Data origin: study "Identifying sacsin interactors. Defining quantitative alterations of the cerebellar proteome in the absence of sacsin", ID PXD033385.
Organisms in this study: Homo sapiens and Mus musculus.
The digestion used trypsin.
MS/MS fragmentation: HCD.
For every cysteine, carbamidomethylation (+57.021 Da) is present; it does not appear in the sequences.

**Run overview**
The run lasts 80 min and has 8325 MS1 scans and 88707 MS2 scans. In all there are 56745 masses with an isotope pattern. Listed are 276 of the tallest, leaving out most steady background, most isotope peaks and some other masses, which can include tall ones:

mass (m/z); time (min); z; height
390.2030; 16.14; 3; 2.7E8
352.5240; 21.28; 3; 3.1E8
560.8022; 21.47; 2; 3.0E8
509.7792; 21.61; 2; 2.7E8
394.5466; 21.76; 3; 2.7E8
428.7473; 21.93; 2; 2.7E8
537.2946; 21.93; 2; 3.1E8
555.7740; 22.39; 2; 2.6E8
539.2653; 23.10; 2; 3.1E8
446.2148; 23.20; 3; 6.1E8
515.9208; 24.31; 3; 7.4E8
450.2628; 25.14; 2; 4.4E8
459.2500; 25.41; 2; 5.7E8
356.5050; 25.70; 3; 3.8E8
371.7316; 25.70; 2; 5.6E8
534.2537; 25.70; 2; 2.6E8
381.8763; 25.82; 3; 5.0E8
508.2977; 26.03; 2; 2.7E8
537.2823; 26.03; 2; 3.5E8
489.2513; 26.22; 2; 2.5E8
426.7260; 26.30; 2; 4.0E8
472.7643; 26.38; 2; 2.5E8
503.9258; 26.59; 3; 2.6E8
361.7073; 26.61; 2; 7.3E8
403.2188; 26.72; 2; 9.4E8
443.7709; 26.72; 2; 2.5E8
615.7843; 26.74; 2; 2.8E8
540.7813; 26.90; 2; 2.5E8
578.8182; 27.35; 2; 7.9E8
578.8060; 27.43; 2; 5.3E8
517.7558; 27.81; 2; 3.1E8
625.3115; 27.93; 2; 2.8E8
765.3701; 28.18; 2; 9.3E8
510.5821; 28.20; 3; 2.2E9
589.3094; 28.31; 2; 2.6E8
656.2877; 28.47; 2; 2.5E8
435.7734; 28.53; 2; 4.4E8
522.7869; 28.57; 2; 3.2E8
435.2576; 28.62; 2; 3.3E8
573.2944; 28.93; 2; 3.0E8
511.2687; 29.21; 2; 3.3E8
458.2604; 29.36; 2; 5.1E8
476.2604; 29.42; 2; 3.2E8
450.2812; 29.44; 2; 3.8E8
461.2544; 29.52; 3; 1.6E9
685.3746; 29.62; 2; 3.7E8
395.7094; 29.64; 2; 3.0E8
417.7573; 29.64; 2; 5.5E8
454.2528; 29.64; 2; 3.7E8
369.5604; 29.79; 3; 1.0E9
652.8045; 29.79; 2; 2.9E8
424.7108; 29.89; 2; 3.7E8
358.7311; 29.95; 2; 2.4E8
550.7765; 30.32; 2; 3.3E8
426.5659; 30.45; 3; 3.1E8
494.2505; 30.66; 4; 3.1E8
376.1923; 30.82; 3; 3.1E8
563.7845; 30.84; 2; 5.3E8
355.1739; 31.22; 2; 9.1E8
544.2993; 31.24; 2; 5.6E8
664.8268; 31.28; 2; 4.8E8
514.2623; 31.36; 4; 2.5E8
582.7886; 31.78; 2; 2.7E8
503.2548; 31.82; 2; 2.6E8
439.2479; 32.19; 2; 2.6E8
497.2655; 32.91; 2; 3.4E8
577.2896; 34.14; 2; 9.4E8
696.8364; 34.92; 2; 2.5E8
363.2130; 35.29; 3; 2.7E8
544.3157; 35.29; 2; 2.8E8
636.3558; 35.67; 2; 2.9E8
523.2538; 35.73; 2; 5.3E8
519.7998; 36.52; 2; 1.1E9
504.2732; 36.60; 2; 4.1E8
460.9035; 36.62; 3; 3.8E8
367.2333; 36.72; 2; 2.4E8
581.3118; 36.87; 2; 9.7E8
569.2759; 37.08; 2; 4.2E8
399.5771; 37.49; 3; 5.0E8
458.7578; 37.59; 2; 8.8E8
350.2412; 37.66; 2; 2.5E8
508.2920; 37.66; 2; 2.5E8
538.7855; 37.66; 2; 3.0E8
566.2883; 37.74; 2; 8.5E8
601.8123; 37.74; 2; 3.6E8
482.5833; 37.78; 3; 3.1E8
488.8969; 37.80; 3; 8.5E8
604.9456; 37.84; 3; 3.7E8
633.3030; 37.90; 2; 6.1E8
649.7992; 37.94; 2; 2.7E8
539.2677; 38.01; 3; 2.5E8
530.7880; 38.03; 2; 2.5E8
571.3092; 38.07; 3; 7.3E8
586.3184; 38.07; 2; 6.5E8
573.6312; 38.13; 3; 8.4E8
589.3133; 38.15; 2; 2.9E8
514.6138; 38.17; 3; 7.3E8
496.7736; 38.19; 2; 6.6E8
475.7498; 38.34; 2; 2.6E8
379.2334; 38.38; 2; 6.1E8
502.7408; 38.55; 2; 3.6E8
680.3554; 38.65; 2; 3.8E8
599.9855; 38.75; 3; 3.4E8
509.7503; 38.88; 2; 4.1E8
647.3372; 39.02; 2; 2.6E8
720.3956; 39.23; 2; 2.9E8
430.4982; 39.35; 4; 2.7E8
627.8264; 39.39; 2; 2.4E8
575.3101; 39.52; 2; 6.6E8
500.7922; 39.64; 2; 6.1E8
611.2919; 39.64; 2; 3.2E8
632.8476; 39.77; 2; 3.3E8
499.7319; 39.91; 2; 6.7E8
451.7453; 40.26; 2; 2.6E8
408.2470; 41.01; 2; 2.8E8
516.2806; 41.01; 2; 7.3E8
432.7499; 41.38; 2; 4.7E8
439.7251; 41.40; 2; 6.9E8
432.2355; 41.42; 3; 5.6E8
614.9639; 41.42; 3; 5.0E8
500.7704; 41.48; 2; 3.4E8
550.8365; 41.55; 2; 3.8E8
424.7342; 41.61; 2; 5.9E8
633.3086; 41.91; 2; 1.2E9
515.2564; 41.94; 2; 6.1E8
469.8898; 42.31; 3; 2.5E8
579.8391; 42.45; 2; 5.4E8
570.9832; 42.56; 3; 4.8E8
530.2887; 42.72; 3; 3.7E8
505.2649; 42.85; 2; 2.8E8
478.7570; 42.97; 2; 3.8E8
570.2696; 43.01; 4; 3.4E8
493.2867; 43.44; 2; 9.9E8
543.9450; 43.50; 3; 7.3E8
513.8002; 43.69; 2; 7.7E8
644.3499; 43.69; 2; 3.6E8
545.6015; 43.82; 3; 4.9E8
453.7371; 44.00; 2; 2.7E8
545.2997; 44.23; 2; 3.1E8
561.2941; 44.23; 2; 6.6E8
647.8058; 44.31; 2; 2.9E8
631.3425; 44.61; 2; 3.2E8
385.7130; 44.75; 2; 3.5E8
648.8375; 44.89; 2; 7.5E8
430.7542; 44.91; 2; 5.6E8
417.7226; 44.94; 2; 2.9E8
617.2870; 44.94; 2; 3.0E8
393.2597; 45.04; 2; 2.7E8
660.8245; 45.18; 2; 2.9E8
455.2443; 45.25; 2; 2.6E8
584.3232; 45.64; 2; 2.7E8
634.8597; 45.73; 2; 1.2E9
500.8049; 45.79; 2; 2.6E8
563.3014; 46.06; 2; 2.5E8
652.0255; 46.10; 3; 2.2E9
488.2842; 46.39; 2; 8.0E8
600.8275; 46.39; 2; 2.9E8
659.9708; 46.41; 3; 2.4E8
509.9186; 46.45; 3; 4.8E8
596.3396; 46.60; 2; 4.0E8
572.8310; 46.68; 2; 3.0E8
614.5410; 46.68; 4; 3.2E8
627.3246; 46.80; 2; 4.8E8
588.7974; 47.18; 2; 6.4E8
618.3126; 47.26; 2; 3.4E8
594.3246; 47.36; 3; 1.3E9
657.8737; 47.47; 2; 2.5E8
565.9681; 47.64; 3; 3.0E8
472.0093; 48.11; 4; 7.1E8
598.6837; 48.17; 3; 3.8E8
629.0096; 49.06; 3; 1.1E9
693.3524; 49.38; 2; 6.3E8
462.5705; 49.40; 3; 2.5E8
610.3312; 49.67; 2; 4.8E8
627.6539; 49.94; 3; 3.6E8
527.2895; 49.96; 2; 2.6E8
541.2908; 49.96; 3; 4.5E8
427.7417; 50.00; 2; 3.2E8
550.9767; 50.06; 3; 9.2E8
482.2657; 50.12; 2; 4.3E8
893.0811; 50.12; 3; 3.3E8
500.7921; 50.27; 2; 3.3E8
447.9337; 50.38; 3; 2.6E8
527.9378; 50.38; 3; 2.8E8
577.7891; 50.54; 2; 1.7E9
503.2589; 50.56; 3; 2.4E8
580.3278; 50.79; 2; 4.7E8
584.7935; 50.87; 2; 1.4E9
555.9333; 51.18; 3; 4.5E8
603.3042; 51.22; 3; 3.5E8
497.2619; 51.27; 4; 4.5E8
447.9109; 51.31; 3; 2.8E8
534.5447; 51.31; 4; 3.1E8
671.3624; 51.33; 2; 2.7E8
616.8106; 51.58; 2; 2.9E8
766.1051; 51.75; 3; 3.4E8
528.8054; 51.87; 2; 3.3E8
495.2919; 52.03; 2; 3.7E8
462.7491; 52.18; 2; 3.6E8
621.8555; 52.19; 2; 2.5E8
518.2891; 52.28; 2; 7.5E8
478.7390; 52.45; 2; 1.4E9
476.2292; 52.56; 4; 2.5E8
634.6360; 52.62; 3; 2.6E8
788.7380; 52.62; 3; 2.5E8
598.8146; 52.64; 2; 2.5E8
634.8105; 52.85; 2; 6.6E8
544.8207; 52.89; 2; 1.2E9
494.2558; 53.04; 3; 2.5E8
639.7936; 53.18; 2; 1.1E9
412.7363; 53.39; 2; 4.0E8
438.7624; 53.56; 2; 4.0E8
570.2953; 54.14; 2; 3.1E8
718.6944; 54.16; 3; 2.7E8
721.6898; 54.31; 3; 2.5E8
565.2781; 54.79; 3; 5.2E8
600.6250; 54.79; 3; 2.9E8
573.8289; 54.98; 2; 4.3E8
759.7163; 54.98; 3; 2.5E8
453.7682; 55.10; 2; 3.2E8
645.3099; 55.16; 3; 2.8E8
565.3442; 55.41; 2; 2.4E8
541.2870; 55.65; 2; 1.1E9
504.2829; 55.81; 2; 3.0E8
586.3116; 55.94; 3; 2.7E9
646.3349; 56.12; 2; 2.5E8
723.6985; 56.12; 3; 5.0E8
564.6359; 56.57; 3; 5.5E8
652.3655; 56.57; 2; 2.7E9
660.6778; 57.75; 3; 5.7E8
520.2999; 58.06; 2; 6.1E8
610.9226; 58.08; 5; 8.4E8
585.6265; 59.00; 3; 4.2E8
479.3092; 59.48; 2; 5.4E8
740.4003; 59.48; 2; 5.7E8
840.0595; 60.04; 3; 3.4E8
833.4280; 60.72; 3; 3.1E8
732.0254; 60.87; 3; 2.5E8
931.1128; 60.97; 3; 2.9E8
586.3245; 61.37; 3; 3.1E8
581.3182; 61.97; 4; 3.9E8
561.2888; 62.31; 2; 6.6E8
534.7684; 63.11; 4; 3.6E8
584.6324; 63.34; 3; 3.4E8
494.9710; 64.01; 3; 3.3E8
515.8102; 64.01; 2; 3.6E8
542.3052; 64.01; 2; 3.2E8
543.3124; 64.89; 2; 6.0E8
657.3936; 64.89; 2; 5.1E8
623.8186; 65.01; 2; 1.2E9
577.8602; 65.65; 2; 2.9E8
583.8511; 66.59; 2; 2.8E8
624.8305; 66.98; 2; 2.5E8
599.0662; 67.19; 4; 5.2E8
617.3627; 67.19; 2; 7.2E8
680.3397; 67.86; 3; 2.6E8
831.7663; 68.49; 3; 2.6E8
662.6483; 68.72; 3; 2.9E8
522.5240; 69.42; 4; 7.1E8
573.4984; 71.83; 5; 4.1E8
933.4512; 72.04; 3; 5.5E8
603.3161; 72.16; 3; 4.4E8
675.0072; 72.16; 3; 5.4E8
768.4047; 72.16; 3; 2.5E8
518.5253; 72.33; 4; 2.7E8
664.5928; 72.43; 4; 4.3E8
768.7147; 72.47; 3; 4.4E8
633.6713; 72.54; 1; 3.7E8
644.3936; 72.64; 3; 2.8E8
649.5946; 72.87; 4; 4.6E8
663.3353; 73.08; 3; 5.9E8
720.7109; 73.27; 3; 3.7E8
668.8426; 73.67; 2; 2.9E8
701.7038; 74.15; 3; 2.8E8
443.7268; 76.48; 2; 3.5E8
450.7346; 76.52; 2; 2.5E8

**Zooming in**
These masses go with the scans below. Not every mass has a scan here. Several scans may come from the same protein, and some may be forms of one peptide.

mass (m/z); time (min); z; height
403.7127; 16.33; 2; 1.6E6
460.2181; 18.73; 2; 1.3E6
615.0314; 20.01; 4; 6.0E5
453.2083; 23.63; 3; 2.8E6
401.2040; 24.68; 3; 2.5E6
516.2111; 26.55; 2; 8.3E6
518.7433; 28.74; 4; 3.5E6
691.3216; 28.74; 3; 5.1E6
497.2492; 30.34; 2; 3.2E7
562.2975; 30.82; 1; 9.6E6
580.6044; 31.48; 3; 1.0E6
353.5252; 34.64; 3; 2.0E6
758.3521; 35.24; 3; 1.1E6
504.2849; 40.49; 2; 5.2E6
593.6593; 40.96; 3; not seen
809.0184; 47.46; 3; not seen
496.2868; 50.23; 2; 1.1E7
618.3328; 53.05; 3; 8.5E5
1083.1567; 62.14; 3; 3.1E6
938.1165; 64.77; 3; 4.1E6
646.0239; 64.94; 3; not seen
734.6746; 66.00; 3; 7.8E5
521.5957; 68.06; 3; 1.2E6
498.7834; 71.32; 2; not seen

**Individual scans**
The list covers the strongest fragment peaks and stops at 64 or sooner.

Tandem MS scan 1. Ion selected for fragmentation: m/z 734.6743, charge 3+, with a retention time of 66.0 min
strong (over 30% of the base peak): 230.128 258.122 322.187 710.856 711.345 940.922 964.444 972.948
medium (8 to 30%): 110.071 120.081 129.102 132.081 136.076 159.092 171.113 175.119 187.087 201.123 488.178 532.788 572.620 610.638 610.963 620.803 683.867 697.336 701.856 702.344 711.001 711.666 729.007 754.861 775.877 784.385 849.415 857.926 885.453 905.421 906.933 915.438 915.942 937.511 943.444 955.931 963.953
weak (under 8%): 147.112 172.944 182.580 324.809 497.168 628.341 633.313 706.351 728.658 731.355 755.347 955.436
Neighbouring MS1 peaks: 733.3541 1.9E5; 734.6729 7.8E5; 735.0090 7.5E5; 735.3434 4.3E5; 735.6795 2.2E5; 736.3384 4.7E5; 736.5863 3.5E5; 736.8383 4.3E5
Labelled peaks: imm(F) (120.081) | imm(W) (159.092) | y1 (175.119) | a2 (230.128) | b2 (258.122) | y2 (322.187) | b4 (488.178) | y8++ (532.788) | y12-H2O++ (701.856) | y12-NH3++ (702.344) | y12++ (710.856) | y17+++ (711.001) | precursor-NH3+++ (729.007) | y13-NH3++ (775.877) | y13++ (784.385) | y14-NH3++ (849.415) | y14++ (857.926) | y15-NH3++ (906.933) | y15++ (915.438) | y15++ isotope (915.942) | b16++ (940.922) | y16-H2O++ (963.953) | y16-NH3++ (964.444) | y16++ (972.948)
Candidates, best first: {"AWDDFFPGSDRFARPDFR": "90%"}
Source protein: PRA1 family protein 3 (Arl6ip5, Q8R5J9)

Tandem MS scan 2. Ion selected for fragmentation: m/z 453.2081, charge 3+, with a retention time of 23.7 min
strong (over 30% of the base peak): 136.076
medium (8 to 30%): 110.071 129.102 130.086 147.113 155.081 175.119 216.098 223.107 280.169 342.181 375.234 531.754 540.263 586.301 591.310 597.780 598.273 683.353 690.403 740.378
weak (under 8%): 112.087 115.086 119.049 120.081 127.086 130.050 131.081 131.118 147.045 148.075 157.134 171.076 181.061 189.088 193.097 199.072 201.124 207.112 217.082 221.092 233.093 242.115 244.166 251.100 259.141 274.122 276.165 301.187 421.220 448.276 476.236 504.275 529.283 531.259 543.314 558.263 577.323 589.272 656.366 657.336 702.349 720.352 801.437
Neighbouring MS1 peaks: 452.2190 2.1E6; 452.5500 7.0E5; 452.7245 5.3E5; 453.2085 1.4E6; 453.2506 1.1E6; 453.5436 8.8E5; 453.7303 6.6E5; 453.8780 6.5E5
Labelled peaks: imm(R-NH3) (112.087) | imm(Y) (136.076) | y1 (175.119) | a2 (251.100) | y4++ (280.169) | y7++ (476.236) | y8-H2O++ (531.259) | y8-NH3++ (531.754) | y8++ (540.263) | y9-NH3++ (589.272) | y9++ (597.780) | y5-NH3 (657.336)
Candidates, best first: {"YDQNYDIRDR": "99%"}
Source protein: AP-3 complex subunit beta-2 (Ap3b2, Q9JME5) (or a close relative)

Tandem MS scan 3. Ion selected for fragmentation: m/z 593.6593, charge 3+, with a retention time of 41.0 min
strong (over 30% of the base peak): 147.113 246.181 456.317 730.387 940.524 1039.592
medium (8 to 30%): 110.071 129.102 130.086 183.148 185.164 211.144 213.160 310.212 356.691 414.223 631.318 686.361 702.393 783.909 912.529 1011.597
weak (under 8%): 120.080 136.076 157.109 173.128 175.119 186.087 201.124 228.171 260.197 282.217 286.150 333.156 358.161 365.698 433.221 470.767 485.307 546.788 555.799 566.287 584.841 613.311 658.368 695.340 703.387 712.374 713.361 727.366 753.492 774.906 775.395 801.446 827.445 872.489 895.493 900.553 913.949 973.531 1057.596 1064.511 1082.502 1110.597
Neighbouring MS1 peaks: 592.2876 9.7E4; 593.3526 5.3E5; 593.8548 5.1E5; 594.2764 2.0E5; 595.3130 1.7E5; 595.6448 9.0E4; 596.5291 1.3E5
Labelled peaks: imm(H) (110.071) | y1-H2O (129.102) | y1-NH3 (130.086) | y1 (147.113) | a2 (185.164) | b2 (213.160) | y2 (260.197) | internal LDE (358.161) | y5 (485.307) | y12-H2O++ (546.788) | y12++ (555.799) | y15++ (727.366) | y16-H2O++ (774.906) | y16-NH3++ (775.395) | y16++ (783.909) | y9 (801.446) | y10 (872.489) | y11 (973.531) | y12 (1110.597)
Candidates, best first: {"LVLDEVHTASGTAPGALK": "99%"}
Source protein: FAT atypical cadherin 1 (Fat1, A0A1L1SQU7)
Likely interfering peptide: REFPTVPLVK, 2+, precursor 593.35. Ions: y2 (246.181) | b2 (286.150) | b3 (433.221) | y4 (456.317) | b5 (631.318) | b6 (730.387) | y7 (753.492) | b7 (827.445) | y8 (900.553) | b8 (940.524) | b9 (1039.592)

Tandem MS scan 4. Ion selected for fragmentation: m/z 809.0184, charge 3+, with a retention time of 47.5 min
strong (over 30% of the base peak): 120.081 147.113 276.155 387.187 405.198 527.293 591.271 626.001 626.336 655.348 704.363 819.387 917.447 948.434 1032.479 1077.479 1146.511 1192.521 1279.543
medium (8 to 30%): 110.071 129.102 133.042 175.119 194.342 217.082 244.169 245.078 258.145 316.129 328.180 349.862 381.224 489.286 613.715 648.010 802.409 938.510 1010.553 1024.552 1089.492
Labelled peaks: imm(F) (120.081) | y1-H2O (129.102) | y1 (147.113) | internal DE-CO (217.082) | internal DE (245.078) | y2-H2O (258.145) | y2 (276.155) | internal WE (316.129) | b5++ (328.180) | b3-H2O (381.224) | y3-H2O (387.187) | y3 (405.198) | b4 (527.293) | y4 (591.271) | b5 (655.348) | y5 (704.363) | b6 (802.409) | y6 (819.387) | b7 (917.447) | y7 (948.434) | b8 (1032.479) | y8 (1077.479) | b9 (1089.492) | b10 (1146.511) | y9 (1192.521) | y10 (1279.543)
Candidates, best first: {"ERIQQFDDGGSDEEDIWEEK": "99%"}
Source protein: Serine/threonine-protein phosphatase 6 regulatory subunit 3 (Ppp6r3, Q922D4)

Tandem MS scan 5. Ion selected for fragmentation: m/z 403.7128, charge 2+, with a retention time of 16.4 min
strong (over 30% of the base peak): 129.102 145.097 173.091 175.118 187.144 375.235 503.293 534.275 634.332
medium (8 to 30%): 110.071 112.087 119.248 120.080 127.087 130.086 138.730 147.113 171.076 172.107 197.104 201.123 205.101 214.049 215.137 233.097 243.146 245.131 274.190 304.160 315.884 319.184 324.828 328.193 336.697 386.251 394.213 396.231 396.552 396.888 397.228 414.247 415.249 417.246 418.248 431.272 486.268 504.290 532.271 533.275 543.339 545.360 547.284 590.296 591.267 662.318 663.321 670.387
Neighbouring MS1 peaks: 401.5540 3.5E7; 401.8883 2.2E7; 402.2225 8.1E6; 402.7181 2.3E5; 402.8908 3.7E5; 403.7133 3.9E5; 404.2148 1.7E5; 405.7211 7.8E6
Labelled peaks: imm(R-NH3) (112.087) | a2 (145.097) | b2 (173.091) | y1 (175.118) | y4-H2O++ (243.146) | y2 (274.190) | y3 (375.235) | y4-NH3 (486.268) | y4 (503.293) | y5 (634.332)
Candidates, best first: {"ATMQTVR": "98%"}
Source protein: Inositol polyphosphate-5-phosphatase A (Inpp5a, Q7TNC9)

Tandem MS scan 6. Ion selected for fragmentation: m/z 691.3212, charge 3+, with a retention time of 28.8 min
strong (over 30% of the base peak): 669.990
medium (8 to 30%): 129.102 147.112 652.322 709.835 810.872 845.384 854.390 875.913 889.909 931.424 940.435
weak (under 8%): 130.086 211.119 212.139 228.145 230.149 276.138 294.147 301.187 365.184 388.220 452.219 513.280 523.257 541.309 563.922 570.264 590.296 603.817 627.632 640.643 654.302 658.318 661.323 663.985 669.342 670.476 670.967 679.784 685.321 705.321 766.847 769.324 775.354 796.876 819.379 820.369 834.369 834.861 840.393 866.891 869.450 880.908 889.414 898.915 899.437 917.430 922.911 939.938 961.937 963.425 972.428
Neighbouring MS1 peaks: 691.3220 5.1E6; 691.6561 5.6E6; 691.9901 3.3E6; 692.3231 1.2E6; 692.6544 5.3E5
Labelled peaks: y1-H2O (129.102) | y1-NH3 (130.086) | y1 (147.112) | b2-NH3 (211.119) | b2 (228.145) | y2-CH4SO (230.149) | y2-H2O (276.138) | y2 (294.147) | y3-CH4SO (301.187) | y3 (365.184) | y4-CH4SO (388.220) | y4 (452.219) | b9++ (513.280) | y5 (523.257) | b5 (541.309) | y6-CH4SO (590.296) | b11++ (652.322) | y6 (654.302) | precursor-CH4SO+++ (669.990) | precursor-H2O+++ (685.321) | y7-CH4SO (705.321) | b12++ (709.835) | b13-NH3++ (766.847) | y7 (769.324) | b13++ (775.354) | b14++ (810.872) | b15-H2O++ (845.384) | b15++ (854.390) | b8 (869.450) | b16-H2O++ (880.908) | b16++ (889.909) | y16++ (922.911) | b17++ (963.425)
Candidates, best first: {"ARLAEQAERYDDMASAM(ox)K": "99%"}
Source protein: 14-3-3 protein eta (Ywhah, P68510)

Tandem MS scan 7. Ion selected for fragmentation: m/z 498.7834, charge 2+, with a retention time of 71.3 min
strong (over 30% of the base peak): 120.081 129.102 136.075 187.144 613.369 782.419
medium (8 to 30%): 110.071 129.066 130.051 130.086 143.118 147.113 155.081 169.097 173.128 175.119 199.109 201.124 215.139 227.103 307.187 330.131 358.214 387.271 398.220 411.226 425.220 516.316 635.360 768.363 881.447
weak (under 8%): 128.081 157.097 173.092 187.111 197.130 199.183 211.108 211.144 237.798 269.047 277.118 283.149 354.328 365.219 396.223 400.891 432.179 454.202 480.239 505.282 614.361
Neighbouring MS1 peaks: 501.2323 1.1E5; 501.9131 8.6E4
Labelled peaks: imm(F) (120.081) | y1-H2O (129.102) | y1-NH3 (130.086) | y1 (147.113) | a2 (187.144) | b2-H2O (197.130) | b2 (215.139) | internal IFP (358.214) | y3 (425.220) | internal FPLF (505.282) | y5 (635.360) | y6 (782.419)
Candidates, best first: {"TIFPLFMK": "70%"}
Source protein: Beta-catenin-like protein 1 (Ctnnbl1, Q9CWL8), if the peptide is right

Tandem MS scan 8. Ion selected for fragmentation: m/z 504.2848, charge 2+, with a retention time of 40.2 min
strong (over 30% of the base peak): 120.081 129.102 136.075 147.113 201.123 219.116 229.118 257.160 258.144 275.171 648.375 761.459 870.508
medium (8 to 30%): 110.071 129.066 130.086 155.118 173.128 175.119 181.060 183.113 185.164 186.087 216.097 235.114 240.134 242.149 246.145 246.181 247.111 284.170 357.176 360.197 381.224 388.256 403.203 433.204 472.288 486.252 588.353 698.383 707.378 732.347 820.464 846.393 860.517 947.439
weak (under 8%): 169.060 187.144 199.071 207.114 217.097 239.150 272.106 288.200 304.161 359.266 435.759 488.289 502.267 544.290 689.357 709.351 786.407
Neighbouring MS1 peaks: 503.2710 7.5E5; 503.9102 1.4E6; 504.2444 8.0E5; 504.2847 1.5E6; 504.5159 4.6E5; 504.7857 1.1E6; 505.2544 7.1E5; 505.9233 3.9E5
Labelled peaks: y1-H2O (129.102) | y1-NH3 (130.086) | y1 (147.113) | b2-CH4SO (183.113) | a2 (219.116) | y2 (246.181) | b2 (247.111) | y3 (359.266) | b3 (360.197) | internal IGTM (403.203) | precursor-CH4SO++ (472.288) | y6 (648.375) | y7 (761.459)
Candidates, best first: {"M(ox)VIGTMLVK": "99%"}
Source protein: AP-3 complex subunit beta-2 (Ap3b2, Q9JME5)
Likely interfering peptide: SQFSLTNGMYPHK, 3+, precursor 503.91. Ions: b2 (216.097) | y2 (284.170) | y3 (381.224) | y4 (544.290) | y6 (732.347) | y7 (846.393) | y8 (947.439)

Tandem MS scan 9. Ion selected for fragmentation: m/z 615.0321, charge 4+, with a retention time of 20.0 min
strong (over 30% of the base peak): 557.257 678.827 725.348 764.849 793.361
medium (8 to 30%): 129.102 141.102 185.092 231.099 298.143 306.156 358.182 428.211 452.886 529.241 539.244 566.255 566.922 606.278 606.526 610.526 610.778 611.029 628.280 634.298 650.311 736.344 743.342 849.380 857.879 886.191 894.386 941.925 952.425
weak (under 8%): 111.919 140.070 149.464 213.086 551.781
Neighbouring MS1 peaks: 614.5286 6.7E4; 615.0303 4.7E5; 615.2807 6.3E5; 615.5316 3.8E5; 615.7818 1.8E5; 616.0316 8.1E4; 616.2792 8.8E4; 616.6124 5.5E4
Labelled peaks: b2-H2O (213.086) | b2 (231.099) | y2 (306.156) | b4-H2O (428.211) | y12+++ (452.886) | y15+++ (529.241) | b5-H2O (557.257) | precursor-H2O++++ (610.526) | precursor-NH3++++ (610.778) | precursor-NH3++++ isotope (611.029) | y18+++ (628.280) | y5 (634.298) | y11++ (650.311) | y12++ (678.827) | b7-H2O (725.348) | y13++ (736.344) | y14++ (764.849) | y15++ (793.361) | y16-NH3++ (849.380) | y16++ (857.879) | y18++ (941.925)
Candidates, best first: {"ETSKEPAEGGDGSHRLGDAQEMR": "90%"}
Source protein: Synaptic vesicle membrane protein VAT-1 homolog-like (Vat1l, Q80TB8)

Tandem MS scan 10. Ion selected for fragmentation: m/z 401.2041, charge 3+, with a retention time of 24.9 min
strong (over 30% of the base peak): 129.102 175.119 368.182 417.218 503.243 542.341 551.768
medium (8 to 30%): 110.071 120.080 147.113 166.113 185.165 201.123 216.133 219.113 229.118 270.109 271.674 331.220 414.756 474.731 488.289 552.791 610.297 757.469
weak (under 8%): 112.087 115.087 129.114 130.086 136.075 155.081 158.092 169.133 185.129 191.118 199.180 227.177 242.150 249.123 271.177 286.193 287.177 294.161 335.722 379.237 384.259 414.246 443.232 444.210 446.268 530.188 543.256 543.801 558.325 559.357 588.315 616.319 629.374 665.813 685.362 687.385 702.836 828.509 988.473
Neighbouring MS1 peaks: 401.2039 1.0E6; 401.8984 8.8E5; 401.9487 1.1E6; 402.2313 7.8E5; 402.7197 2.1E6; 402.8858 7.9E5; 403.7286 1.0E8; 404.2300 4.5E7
Labelled peaks: imm(R-NH3) (112.087) | imm(R) (129.114) | y1-NH3 (158.092) | y2++ (166.113) | a2 (169.133) | y1 (175.119) | internal PGD (270.109) | y4++ (287.177) | y2 (331.220) | y9+++ (368.182) | y6++ (417.218) | y3-NH3 (443.232) | y7++ (474.731) | y8++ (503.243) | internal PGDME (530.188) | y9-NH3++ (543.256) | y9++ (551.768) | y5-NH3 (685.362)
Candidates, best first: {"VPGDMEIERR": "99%"}
Source protein: Cytoglobin (Cygb, Q9CX80)

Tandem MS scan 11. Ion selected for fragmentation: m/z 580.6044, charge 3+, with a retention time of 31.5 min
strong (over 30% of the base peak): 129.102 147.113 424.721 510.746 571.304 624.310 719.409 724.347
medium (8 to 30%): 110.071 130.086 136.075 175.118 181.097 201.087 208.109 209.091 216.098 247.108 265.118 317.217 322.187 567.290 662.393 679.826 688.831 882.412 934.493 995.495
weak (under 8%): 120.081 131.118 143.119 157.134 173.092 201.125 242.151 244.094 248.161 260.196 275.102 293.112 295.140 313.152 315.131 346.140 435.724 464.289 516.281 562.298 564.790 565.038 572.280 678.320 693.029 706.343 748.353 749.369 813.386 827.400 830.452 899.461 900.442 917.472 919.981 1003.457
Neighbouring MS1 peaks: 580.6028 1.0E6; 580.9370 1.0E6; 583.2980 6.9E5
Labelled peaks: imm(F) (120.081) | imm(Y) (136.075) | y1 (175.118) | a2 (265.118) | b2-H2O (275.102) | b2 (293.112) | internal AEN (315.131) | y2 (322.187) | b3-H2O (346.140) | y7++ (424.721) | y9++ (510.746) | y10++ (567.290) | y11++ (624.310) | y12-H2O++ (679.826) | y12++ (688.831) | y13++ (724.347) | y9-NH3 (1003.457)
Candidates, best first: {"EYAENIGDGRSPEFR": "99%"}
Source protein: Beta-catenin-like protein 1 (Ctnnbl1, Q9CWL8)
Likely interfering peptide: QPSQGPTFGIK, 2+, precursor 580.31. Ions: y1 (147.113) | y2 (260.196) | b3 (313.152) | y3 (317.217) | y4 (464.289) | y7 (719.409) | y9 (934.493)

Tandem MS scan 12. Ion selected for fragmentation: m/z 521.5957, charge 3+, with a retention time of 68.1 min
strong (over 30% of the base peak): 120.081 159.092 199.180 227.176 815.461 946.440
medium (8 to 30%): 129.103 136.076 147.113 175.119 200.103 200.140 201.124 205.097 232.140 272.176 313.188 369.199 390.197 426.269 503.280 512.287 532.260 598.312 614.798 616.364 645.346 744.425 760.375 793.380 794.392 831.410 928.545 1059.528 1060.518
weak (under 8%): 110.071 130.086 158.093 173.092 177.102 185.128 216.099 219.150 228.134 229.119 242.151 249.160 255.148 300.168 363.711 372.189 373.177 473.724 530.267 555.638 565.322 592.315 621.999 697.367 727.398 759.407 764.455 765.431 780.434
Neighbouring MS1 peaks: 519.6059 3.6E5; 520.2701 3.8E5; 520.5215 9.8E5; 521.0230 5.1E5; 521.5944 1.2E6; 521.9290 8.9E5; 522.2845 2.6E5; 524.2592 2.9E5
Labelled peaks: imm(H) (110.071) | imm(F) (120.081) | imm(Y) (136.076) | y1-NH3 (158.093) | imm(W) (159.092) | y1 (175.119) | a2 (177.102) | b2 (205.097) | y2 (232.140) | b3-H2O (300.168) | y3 (369.199) | y8++ (473.724) | y9++ (530.267) | y4 (532.260) | y10-NH3++ (614.798) | y5 (645.346) | y6 (760.375) | y7 (831.410) | y8 (946.440) | y9 (1059.528)
Candidates, best first: {"FGLWLDADLYHGR": "99%"}
Source protein: Nuclear receptor coactivator 7 (Ncoa7, Q6DFV7)

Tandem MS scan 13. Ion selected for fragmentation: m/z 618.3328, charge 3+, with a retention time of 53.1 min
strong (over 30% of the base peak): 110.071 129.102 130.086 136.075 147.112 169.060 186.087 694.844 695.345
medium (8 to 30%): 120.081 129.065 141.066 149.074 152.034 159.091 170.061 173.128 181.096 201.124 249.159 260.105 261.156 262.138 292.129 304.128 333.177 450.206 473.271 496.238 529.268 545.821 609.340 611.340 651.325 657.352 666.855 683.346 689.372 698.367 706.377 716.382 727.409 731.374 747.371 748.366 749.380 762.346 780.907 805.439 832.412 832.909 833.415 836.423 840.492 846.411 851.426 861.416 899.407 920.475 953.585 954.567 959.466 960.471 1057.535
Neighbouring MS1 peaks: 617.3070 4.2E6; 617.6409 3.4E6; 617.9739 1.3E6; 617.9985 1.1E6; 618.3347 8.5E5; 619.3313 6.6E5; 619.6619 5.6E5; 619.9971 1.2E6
Labelled peaks: imm(H) (110.071) | imm(F) (120.081) | y1-H2O (129.102) | y1-NH3 (130.086) | imm(Y) (136.075) | y1 (147.112) | y7++ (450.206) | b10++ (545.821) | b11++ (611.340) | b13-H2O++ (689.372) | b13++ (698.367) | b7 (727.409) | y6 (762.346) | b8 (840.492) | y7 (899.407)
Candidates, best first: {"TTRAPSLLLHMSSFYK picked at isotope +1": "90%"}
Source protein: Contactin-associated protein-like 4 (Cntnap4, Q99P47)

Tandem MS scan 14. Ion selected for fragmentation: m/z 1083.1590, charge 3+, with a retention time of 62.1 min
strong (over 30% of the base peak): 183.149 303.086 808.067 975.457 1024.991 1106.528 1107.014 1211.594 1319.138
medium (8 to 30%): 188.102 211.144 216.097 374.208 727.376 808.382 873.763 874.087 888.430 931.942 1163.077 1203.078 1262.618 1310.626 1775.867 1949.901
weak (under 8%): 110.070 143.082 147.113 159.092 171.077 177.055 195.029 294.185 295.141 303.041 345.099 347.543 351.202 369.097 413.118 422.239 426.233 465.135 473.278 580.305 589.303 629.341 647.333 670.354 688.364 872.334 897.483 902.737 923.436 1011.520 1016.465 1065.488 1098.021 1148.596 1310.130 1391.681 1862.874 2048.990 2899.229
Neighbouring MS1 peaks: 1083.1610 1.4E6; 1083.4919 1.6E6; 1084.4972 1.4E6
Labelled peaks: no assignments
Candidates, best first: unidentified

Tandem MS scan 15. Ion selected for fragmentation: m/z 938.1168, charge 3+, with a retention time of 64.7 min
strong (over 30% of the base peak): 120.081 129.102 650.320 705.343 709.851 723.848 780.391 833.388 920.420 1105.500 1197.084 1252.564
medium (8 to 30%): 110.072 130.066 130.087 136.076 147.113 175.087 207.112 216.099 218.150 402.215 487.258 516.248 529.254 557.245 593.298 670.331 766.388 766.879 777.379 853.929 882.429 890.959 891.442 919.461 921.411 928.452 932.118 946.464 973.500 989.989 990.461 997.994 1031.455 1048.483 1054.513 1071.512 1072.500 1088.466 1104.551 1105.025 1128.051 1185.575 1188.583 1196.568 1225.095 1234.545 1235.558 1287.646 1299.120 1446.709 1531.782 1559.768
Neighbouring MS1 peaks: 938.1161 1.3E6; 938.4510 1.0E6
Labelled peaks: no assignments
Candidates, best first: none found

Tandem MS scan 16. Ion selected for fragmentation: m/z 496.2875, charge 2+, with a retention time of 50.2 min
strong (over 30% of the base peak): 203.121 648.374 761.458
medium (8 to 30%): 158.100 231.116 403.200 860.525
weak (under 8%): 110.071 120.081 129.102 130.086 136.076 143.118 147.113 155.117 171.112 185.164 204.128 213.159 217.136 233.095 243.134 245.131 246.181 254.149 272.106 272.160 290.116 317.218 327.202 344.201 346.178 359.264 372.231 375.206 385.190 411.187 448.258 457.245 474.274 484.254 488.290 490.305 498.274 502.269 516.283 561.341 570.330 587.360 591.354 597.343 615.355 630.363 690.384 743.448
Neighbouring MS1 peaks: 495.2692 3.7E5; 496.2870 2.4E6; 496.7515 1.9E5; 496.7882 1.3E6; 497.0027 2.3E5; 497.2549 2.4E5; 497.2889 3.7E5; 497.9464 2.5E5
Compared with scan 8, the neutral mass is about 15.99 Da lighter. Shared peaks include that scan's y1, y2, y3, y6 and y7. Moved by the same mass: that scan's b2 to 231.116, b3 to 344.201.
Labelled peaks: y1-H2O (129.102) | y1-NH3 (130.086) | internal IG-CO (143.118) | y1 (147.113) | internal IG (171.112) | internal VI-CO (185.164) | a2 (203.121) | internal VI (213.159) | internal ML-CO (217.136) | b2 (231.116) | internal TM (233.095) | internal ML (245.131) | y2 (246.181) | internal IGT-H2O (254.149) | internal GTM-H2O (272.106) | internal IGT (272.160) | internal GTM (290.116) | b3 (344.201) | internal TML (346.178) | y3 (359.264) | y7-H2O++ (372.231) | internal IGTM (403.200) | a5 (474.274) | b5-H2O (484.254) | y4 (490.305) | b5 (502.269) | y5 (591.354) | y6-H2O (630.363) | y6 (648.374) | y7-H2O (743.448) | y7 (761.458) | y8 (860.525)
Candidates, best first: {"MVIGTMLVK": "99%"}
Source protein: AP-3 complex subunit beta-2 (Ap3b2, Q9JME5)
Likely interfering peptide: EGLEIMIGK, 2+, precursor 495.27. Ions: y3 (317.218) | y4 (448.258) | y5 (561.341) | y6 (690.384)

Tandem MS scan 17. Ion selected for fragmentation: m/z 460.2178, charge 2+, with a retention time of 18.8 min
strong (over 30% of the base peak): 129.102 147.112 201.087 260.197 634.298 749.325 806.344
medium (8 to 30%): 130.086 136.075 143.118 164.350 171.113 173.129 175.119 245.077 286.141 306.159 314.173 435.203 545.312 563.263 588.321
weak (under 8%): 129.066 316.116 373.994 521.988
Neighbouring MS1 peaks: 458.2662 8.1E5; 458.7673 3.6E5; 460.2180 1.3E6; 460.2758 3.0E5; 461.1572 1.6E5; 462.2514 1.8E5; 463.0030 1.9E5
Labelled peaks: a2 (143.118) | b2 (171.113) | y1 (175.119) | b3 (286.141) | y2 (306.159) | y3 (435.203) | y4 (563.263) | y5 (634.298) | y6 (749.325) | y7 (806.344)
Candidates, best first: {"LGDAQEMR": "99%"}
Source protein: Synaptic vesicle membrane protein VAT-1 homolog-like (Vat1l, Q80TB8)

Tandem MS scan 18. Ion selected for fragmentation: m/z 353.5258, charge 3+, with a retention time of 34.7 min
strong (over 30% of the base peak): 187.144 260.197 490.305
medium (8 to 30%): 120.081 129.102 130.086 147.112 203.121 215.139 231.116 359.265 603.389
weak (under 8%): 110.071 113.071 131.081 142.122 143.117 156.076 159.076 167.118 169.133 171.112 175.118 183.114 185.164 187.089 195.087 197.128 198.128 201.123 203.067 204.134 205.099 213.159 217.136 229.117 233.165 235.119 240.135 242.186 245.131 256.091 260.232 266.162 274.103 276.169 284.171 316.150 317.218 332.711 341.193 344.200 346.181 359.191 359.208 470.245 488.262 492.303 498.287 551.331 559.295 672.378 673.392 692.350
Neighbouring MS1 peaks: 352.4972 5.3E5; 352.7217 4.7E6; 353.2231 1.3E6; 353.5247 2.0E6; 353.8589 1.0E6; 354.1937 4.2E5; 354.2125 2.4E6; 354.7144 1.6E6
Labelled peaks: imm(H) (110.071) | imm(F) (120.081) | y1-H2O (129.102) | y1-NH3 (130.086) | a2 (131.081) | y1 (147.112) | b2 (159.076) | b3-H2O (256.091) | y2-H2O (266.162) | b3 (274.103) | y2 (284.171) | y3 (341.193) | y4 (488.262) | y5 (559.295) | y6 (672.378)
Candidates, best first: {"ASDILAFGHK": "99%"}
Source protein: Transient receptor potential cation channel subfamily M member 3 (Trpm3, J9SQF3)

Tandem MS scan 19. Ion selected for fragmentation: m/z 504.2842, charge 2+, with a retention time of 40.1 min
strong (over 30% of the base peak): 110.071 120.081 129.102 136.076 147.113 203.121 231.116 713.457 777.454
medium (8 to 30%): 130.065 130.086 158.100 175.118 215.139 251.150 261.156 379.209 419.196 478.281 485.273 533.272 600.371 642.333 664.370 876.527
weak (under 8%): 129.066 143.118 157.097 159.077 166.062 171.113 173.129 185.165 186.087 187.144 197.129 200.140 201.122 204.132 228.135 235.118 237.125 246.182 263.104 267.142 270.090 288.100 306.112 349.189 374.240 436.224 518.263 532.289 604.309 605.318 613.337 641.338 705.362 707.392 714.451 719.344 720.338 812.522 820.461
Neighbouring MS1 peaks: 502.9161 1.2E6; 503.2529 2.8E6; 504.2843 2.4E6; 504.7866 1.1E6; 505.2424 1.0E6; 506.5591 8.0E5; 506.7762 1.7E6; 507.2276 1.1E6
Relative to scan 16, this peptide measures about 15.99 Da heavier. Recurring here: scan 16's b2, y1 and y2. Shifted by that mass: scan 16's y6 to 664.370, y7 to 777.454, y8 to 876.527.
Labelled peaks: y1-H2O (129.102) | y1-NH3 (130.086) | y1 (147.113) | a2 (203.121) | b2 (231.116) | y2 (246.182) | internal GTM(ox)-H2O (288.100) | internal GTM(ox) (306.112) | internal IGTM(ox) (419.196) | y6-CH4SO (600.371) | y6 (664.370) | y7-CH4SO (713.457) | y7 (777.454) | y8-CH4SO (812.522) | y8 (876.527)
Candidates, best first: {"MVIGTM(ox)LVK": "99%"}
Source protein: AP-3 complex subunit beta-2 (Ap3b2, Q9JME5)

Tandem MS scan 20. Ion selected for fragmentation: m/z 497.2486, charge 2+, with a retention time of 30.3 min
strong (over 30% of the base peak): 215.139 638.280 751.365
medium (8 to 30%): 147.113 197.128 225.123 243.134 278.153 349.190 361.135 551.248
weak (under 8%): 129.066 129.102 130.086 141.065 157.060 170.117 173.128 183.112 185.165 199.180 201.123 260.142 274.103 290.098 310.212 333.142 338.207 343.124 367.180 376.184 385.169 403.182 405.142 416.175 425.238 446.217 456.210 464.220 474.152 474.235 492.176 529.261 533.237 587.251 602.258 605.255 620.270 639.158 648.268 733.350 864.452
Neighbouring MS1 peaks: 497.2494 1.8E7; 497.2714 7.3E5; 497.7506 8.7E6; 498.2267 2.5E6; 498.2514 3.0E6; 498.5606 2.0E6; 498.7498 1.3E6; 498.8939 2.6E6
Labelled peaks: y1-H2O (129.102) | y1-NH3 (130.086) | y1 (147.113) | internal LS-CO (173.128) | internal LS-H2O (183.112) | internal LS (201.123) | a2 (215.139) | b2-H2O (225.123) | b2 (243.134) | y2-H2O (260.142) | internal SDA (274.103) | y2 (278.153) | internal SSD (290.098) | b3-H2O (338.207) | y3 (349.190) | internal SSDA (361.135) | y7-H2O++ (367.180) | y7++ (376.184) | internal LSSD (403.182) | internal SDAM (405.142) | b4-H2O (425.238) | y4 (464.220) | y5-H2O (533.237) | y5 (551.248) | y6-H2O (620.270) | y6 (638.280) | y7-H2O (733.350) | y7 (751.365) | y8 (864.452)
Candidates, best first: {"ELLSSDAMK": "99%"}
Source protein: Inositol polyphosphate-5-phosphatase A (Inpp5a, Q7TNC9)

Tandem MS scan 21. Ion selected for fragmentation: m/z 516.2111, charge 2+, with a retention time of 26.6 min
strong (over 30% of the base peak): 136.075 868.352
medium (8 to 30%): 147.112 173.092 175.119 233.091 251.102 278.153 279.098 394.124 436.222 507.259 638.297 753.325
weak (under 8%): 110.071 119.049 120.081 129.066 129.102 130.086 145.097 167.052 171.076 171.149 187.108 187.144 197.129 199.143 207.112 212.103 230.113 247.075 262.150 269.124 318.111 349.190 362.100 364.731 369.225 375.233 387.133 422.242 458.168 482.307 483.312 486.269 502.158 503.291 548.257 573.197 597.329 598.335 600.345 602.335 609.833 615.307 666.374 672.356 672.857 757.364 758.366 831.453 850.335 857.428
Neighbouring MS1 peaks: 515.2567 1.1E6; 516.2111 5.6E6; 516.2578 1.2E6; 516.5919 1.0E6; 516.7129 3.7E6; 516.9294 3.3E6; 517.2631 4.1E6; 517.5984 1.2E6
Labelled peaks: y1-H2O (129.102) | y1-NH3 (130.086) | imm(Y) (136.075) | y1 (147.112) | internal ASA-H2O (212.103) | internal ASA (230.113) | internal DM (247.075) | a2 (251.102) | y2 (278.153) | b2 (279.098) | internal DMA (318.111) | y3 (349.190) | internal DDM (362.100) | b3 (394.124) | y4 (436.222) | y5 (507.259) | y6 (638.297) | y7 (753.325) | y8-H2O (850.335) | y8 (868.352)
Candidates, best first: {"YDDMASAMK": "99%"}
Source protein: 14-3-3 protein eta (Ywhah, P68510)

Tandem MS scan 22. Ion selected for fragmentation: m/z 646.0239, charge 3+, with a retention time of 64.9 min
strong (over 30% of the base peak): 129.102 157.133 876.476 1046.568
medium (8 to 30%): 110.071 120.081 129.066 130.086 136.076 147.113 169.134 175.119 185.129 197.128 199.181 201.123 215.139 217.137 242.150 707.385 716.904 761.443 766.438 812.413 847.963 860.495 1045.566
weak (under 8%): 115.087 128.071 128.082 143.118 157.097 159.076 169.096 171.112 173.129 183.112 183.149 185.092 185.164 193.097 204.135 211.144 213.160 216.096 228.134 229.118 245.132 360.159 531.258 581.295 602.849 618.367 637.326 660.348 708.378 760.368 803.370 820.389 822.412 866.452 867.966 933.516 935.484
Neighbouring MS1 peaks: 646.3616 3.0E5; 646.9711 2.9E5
Labelled peaks: imm(F) (120.081) | y1-H2O (129.102) | y1-NH3 (130.086) | imm(Y) (136.076) | internal LG-CO (143.118) | y1 (147.113) | a2 (157.133) | internal LG (171.112) | b2 (185.129) | internal VL-CO (185.164) | internal LD-CO (201.123) | internal VL (213.160) | internal LD (229.118) | b3 (242.150) | y9++ (602.849) | y10++ (660.348) | y5 (707.385) | y11-NH3++ (708.378) | y11++ (716.904) | y12++ (766.438) | y6 (822.412) | y13++ (847.963) | y14-NH3++ (867.966) | y14++ (876.476) | y7 (935.484)
Candidates, best first: {"ALGYVLDRIIDQRFEK": "99%"}
Source protein: Inositol polyphosphate-5-phosphatase A (Inpp5a, Q7TNC9)

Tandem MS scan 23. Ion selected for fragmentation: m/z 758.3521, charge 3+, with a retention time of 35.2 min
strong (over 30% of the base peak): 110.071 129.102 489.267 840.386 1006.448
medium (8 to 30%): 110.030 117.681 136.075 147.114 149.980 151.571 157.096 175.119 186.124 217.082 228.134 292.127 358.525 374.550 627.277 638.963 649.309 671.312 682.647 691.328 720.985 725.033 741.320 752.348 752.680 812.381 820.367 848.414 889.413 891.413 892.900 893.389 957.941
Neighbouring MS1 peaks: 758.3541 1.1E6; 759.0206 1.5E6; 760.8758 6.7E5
Labelled peaks: imm(H) (110.071) | y1-H2O (129.102) | y1 (147.114) | internal GK (186.124) | internal ES (217.082) | b2 (228.134) | y5 (489.267) | b5 (627.277) | y17+++ (638.963) | y18+++ (682.647) | y7 (691.328) | b6 (741.320) | precursor-H2O+++ (752.348) | precursor-NH3+++ (752.680) | y8 (820.367) | b7 (840.386) | y16++ (889.413) | b15++ (892.900) | y17++ (957.941) | y9 (1006.448)
Candidates, best first: {"LNMHMNVQNGKWESDPSGTK": "99%"}
Source protein: Amyloid-beta precursor protein (App, P12023)

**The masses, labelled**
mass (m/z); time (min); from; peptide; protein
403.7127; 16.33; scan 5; ATMQTVR; Inpp5a
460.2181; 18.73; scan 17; LGDAQEMR; Vat1l
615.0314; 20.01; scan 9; ETSKEPAEGGDGSHRLGDAQEMR; Vat1l
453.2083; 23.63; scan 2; YDQNYDIRDR; Ap3b2 (or a close relative)
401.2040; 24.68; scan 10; VPGDMEIERR; Cygb
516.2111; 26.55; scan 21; YDDMASAMK; Ywhah
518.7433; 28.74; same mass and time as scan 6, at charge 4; ARLAEQAERYDDMASAM(ox)K; Ywhah
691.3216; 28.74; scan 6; ARLAEQAERYDDMASAM(ox)K; Ywhah
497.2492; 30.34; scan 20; ELLSSDAMK; Inpp5a
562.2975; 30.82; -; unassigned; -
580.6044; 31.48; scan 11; EYAENIGDGRSPEFR; Ctnnbl1
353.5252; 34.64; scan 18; ASDILAFGHK; Trpm3
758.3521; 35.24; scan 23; LNMHMNVQNGKWESDPSGTK; App
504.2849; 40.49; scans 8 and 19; M(ox)VIGTMLVK; Ap3b2
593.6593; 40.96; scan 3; LVLDEVHTASGTAPGALK; Fat1
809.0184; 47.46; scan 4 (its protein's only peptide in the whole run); ERIQQFDDGGSDEEDIWEEK; Ppp6r3 (rests on one peptide)
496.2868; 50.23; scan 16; MVIGTMLVK; Ap3b2
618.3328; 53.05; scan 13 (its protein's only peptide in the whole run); TTRAPSLLLHMSSFYK picked at isotope +1; Cntnap4 (rests on one peptide)
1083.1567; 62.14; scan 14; unassigned; -
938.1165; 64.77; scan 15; unassigned; -
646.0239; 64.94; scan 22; ALGYVLDRIIDQRFEK; Inpp5a
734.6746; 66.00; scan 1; AWDDFFPGSDRFARPDFR; Arl6ip5
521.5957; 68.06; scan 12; FGLWLDADLYHGR; Ncoa7
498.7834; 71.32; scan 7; TIFPLFMK (uncertain); Ctnnbl1, if the peptide is right

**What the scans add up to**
- Scans 2, 8, 16 and 19: 2 peptides of AP-3 complex subunit beta-2 (Ap3b2, Q9JME5). These scans cover residues 569-578 and 1066-1074 of its 1082 residues. 1 of the peptides could also come from a close relative.
- Scans 5, 20 and 22: 3 peptides of Inositol polyphosphate-5-phosphatase A (Inpp5a, Q7TNC9). These scans cover residues 74-82, 209-224 and 250-256 of its 412 residues.
- Scans 6 and 21: 2 peptides of 14-3-3 protein eta (Ywhah, P68510). These scans cover residues 11-28 of its 246 residues.
- Scans 9 and 17: 2 peptides of Synaptic vesicle membrane protein VAT-1 homolog-like (Vat1l, Q80TB8). These scans cover residues 19-41 of its 417 residues.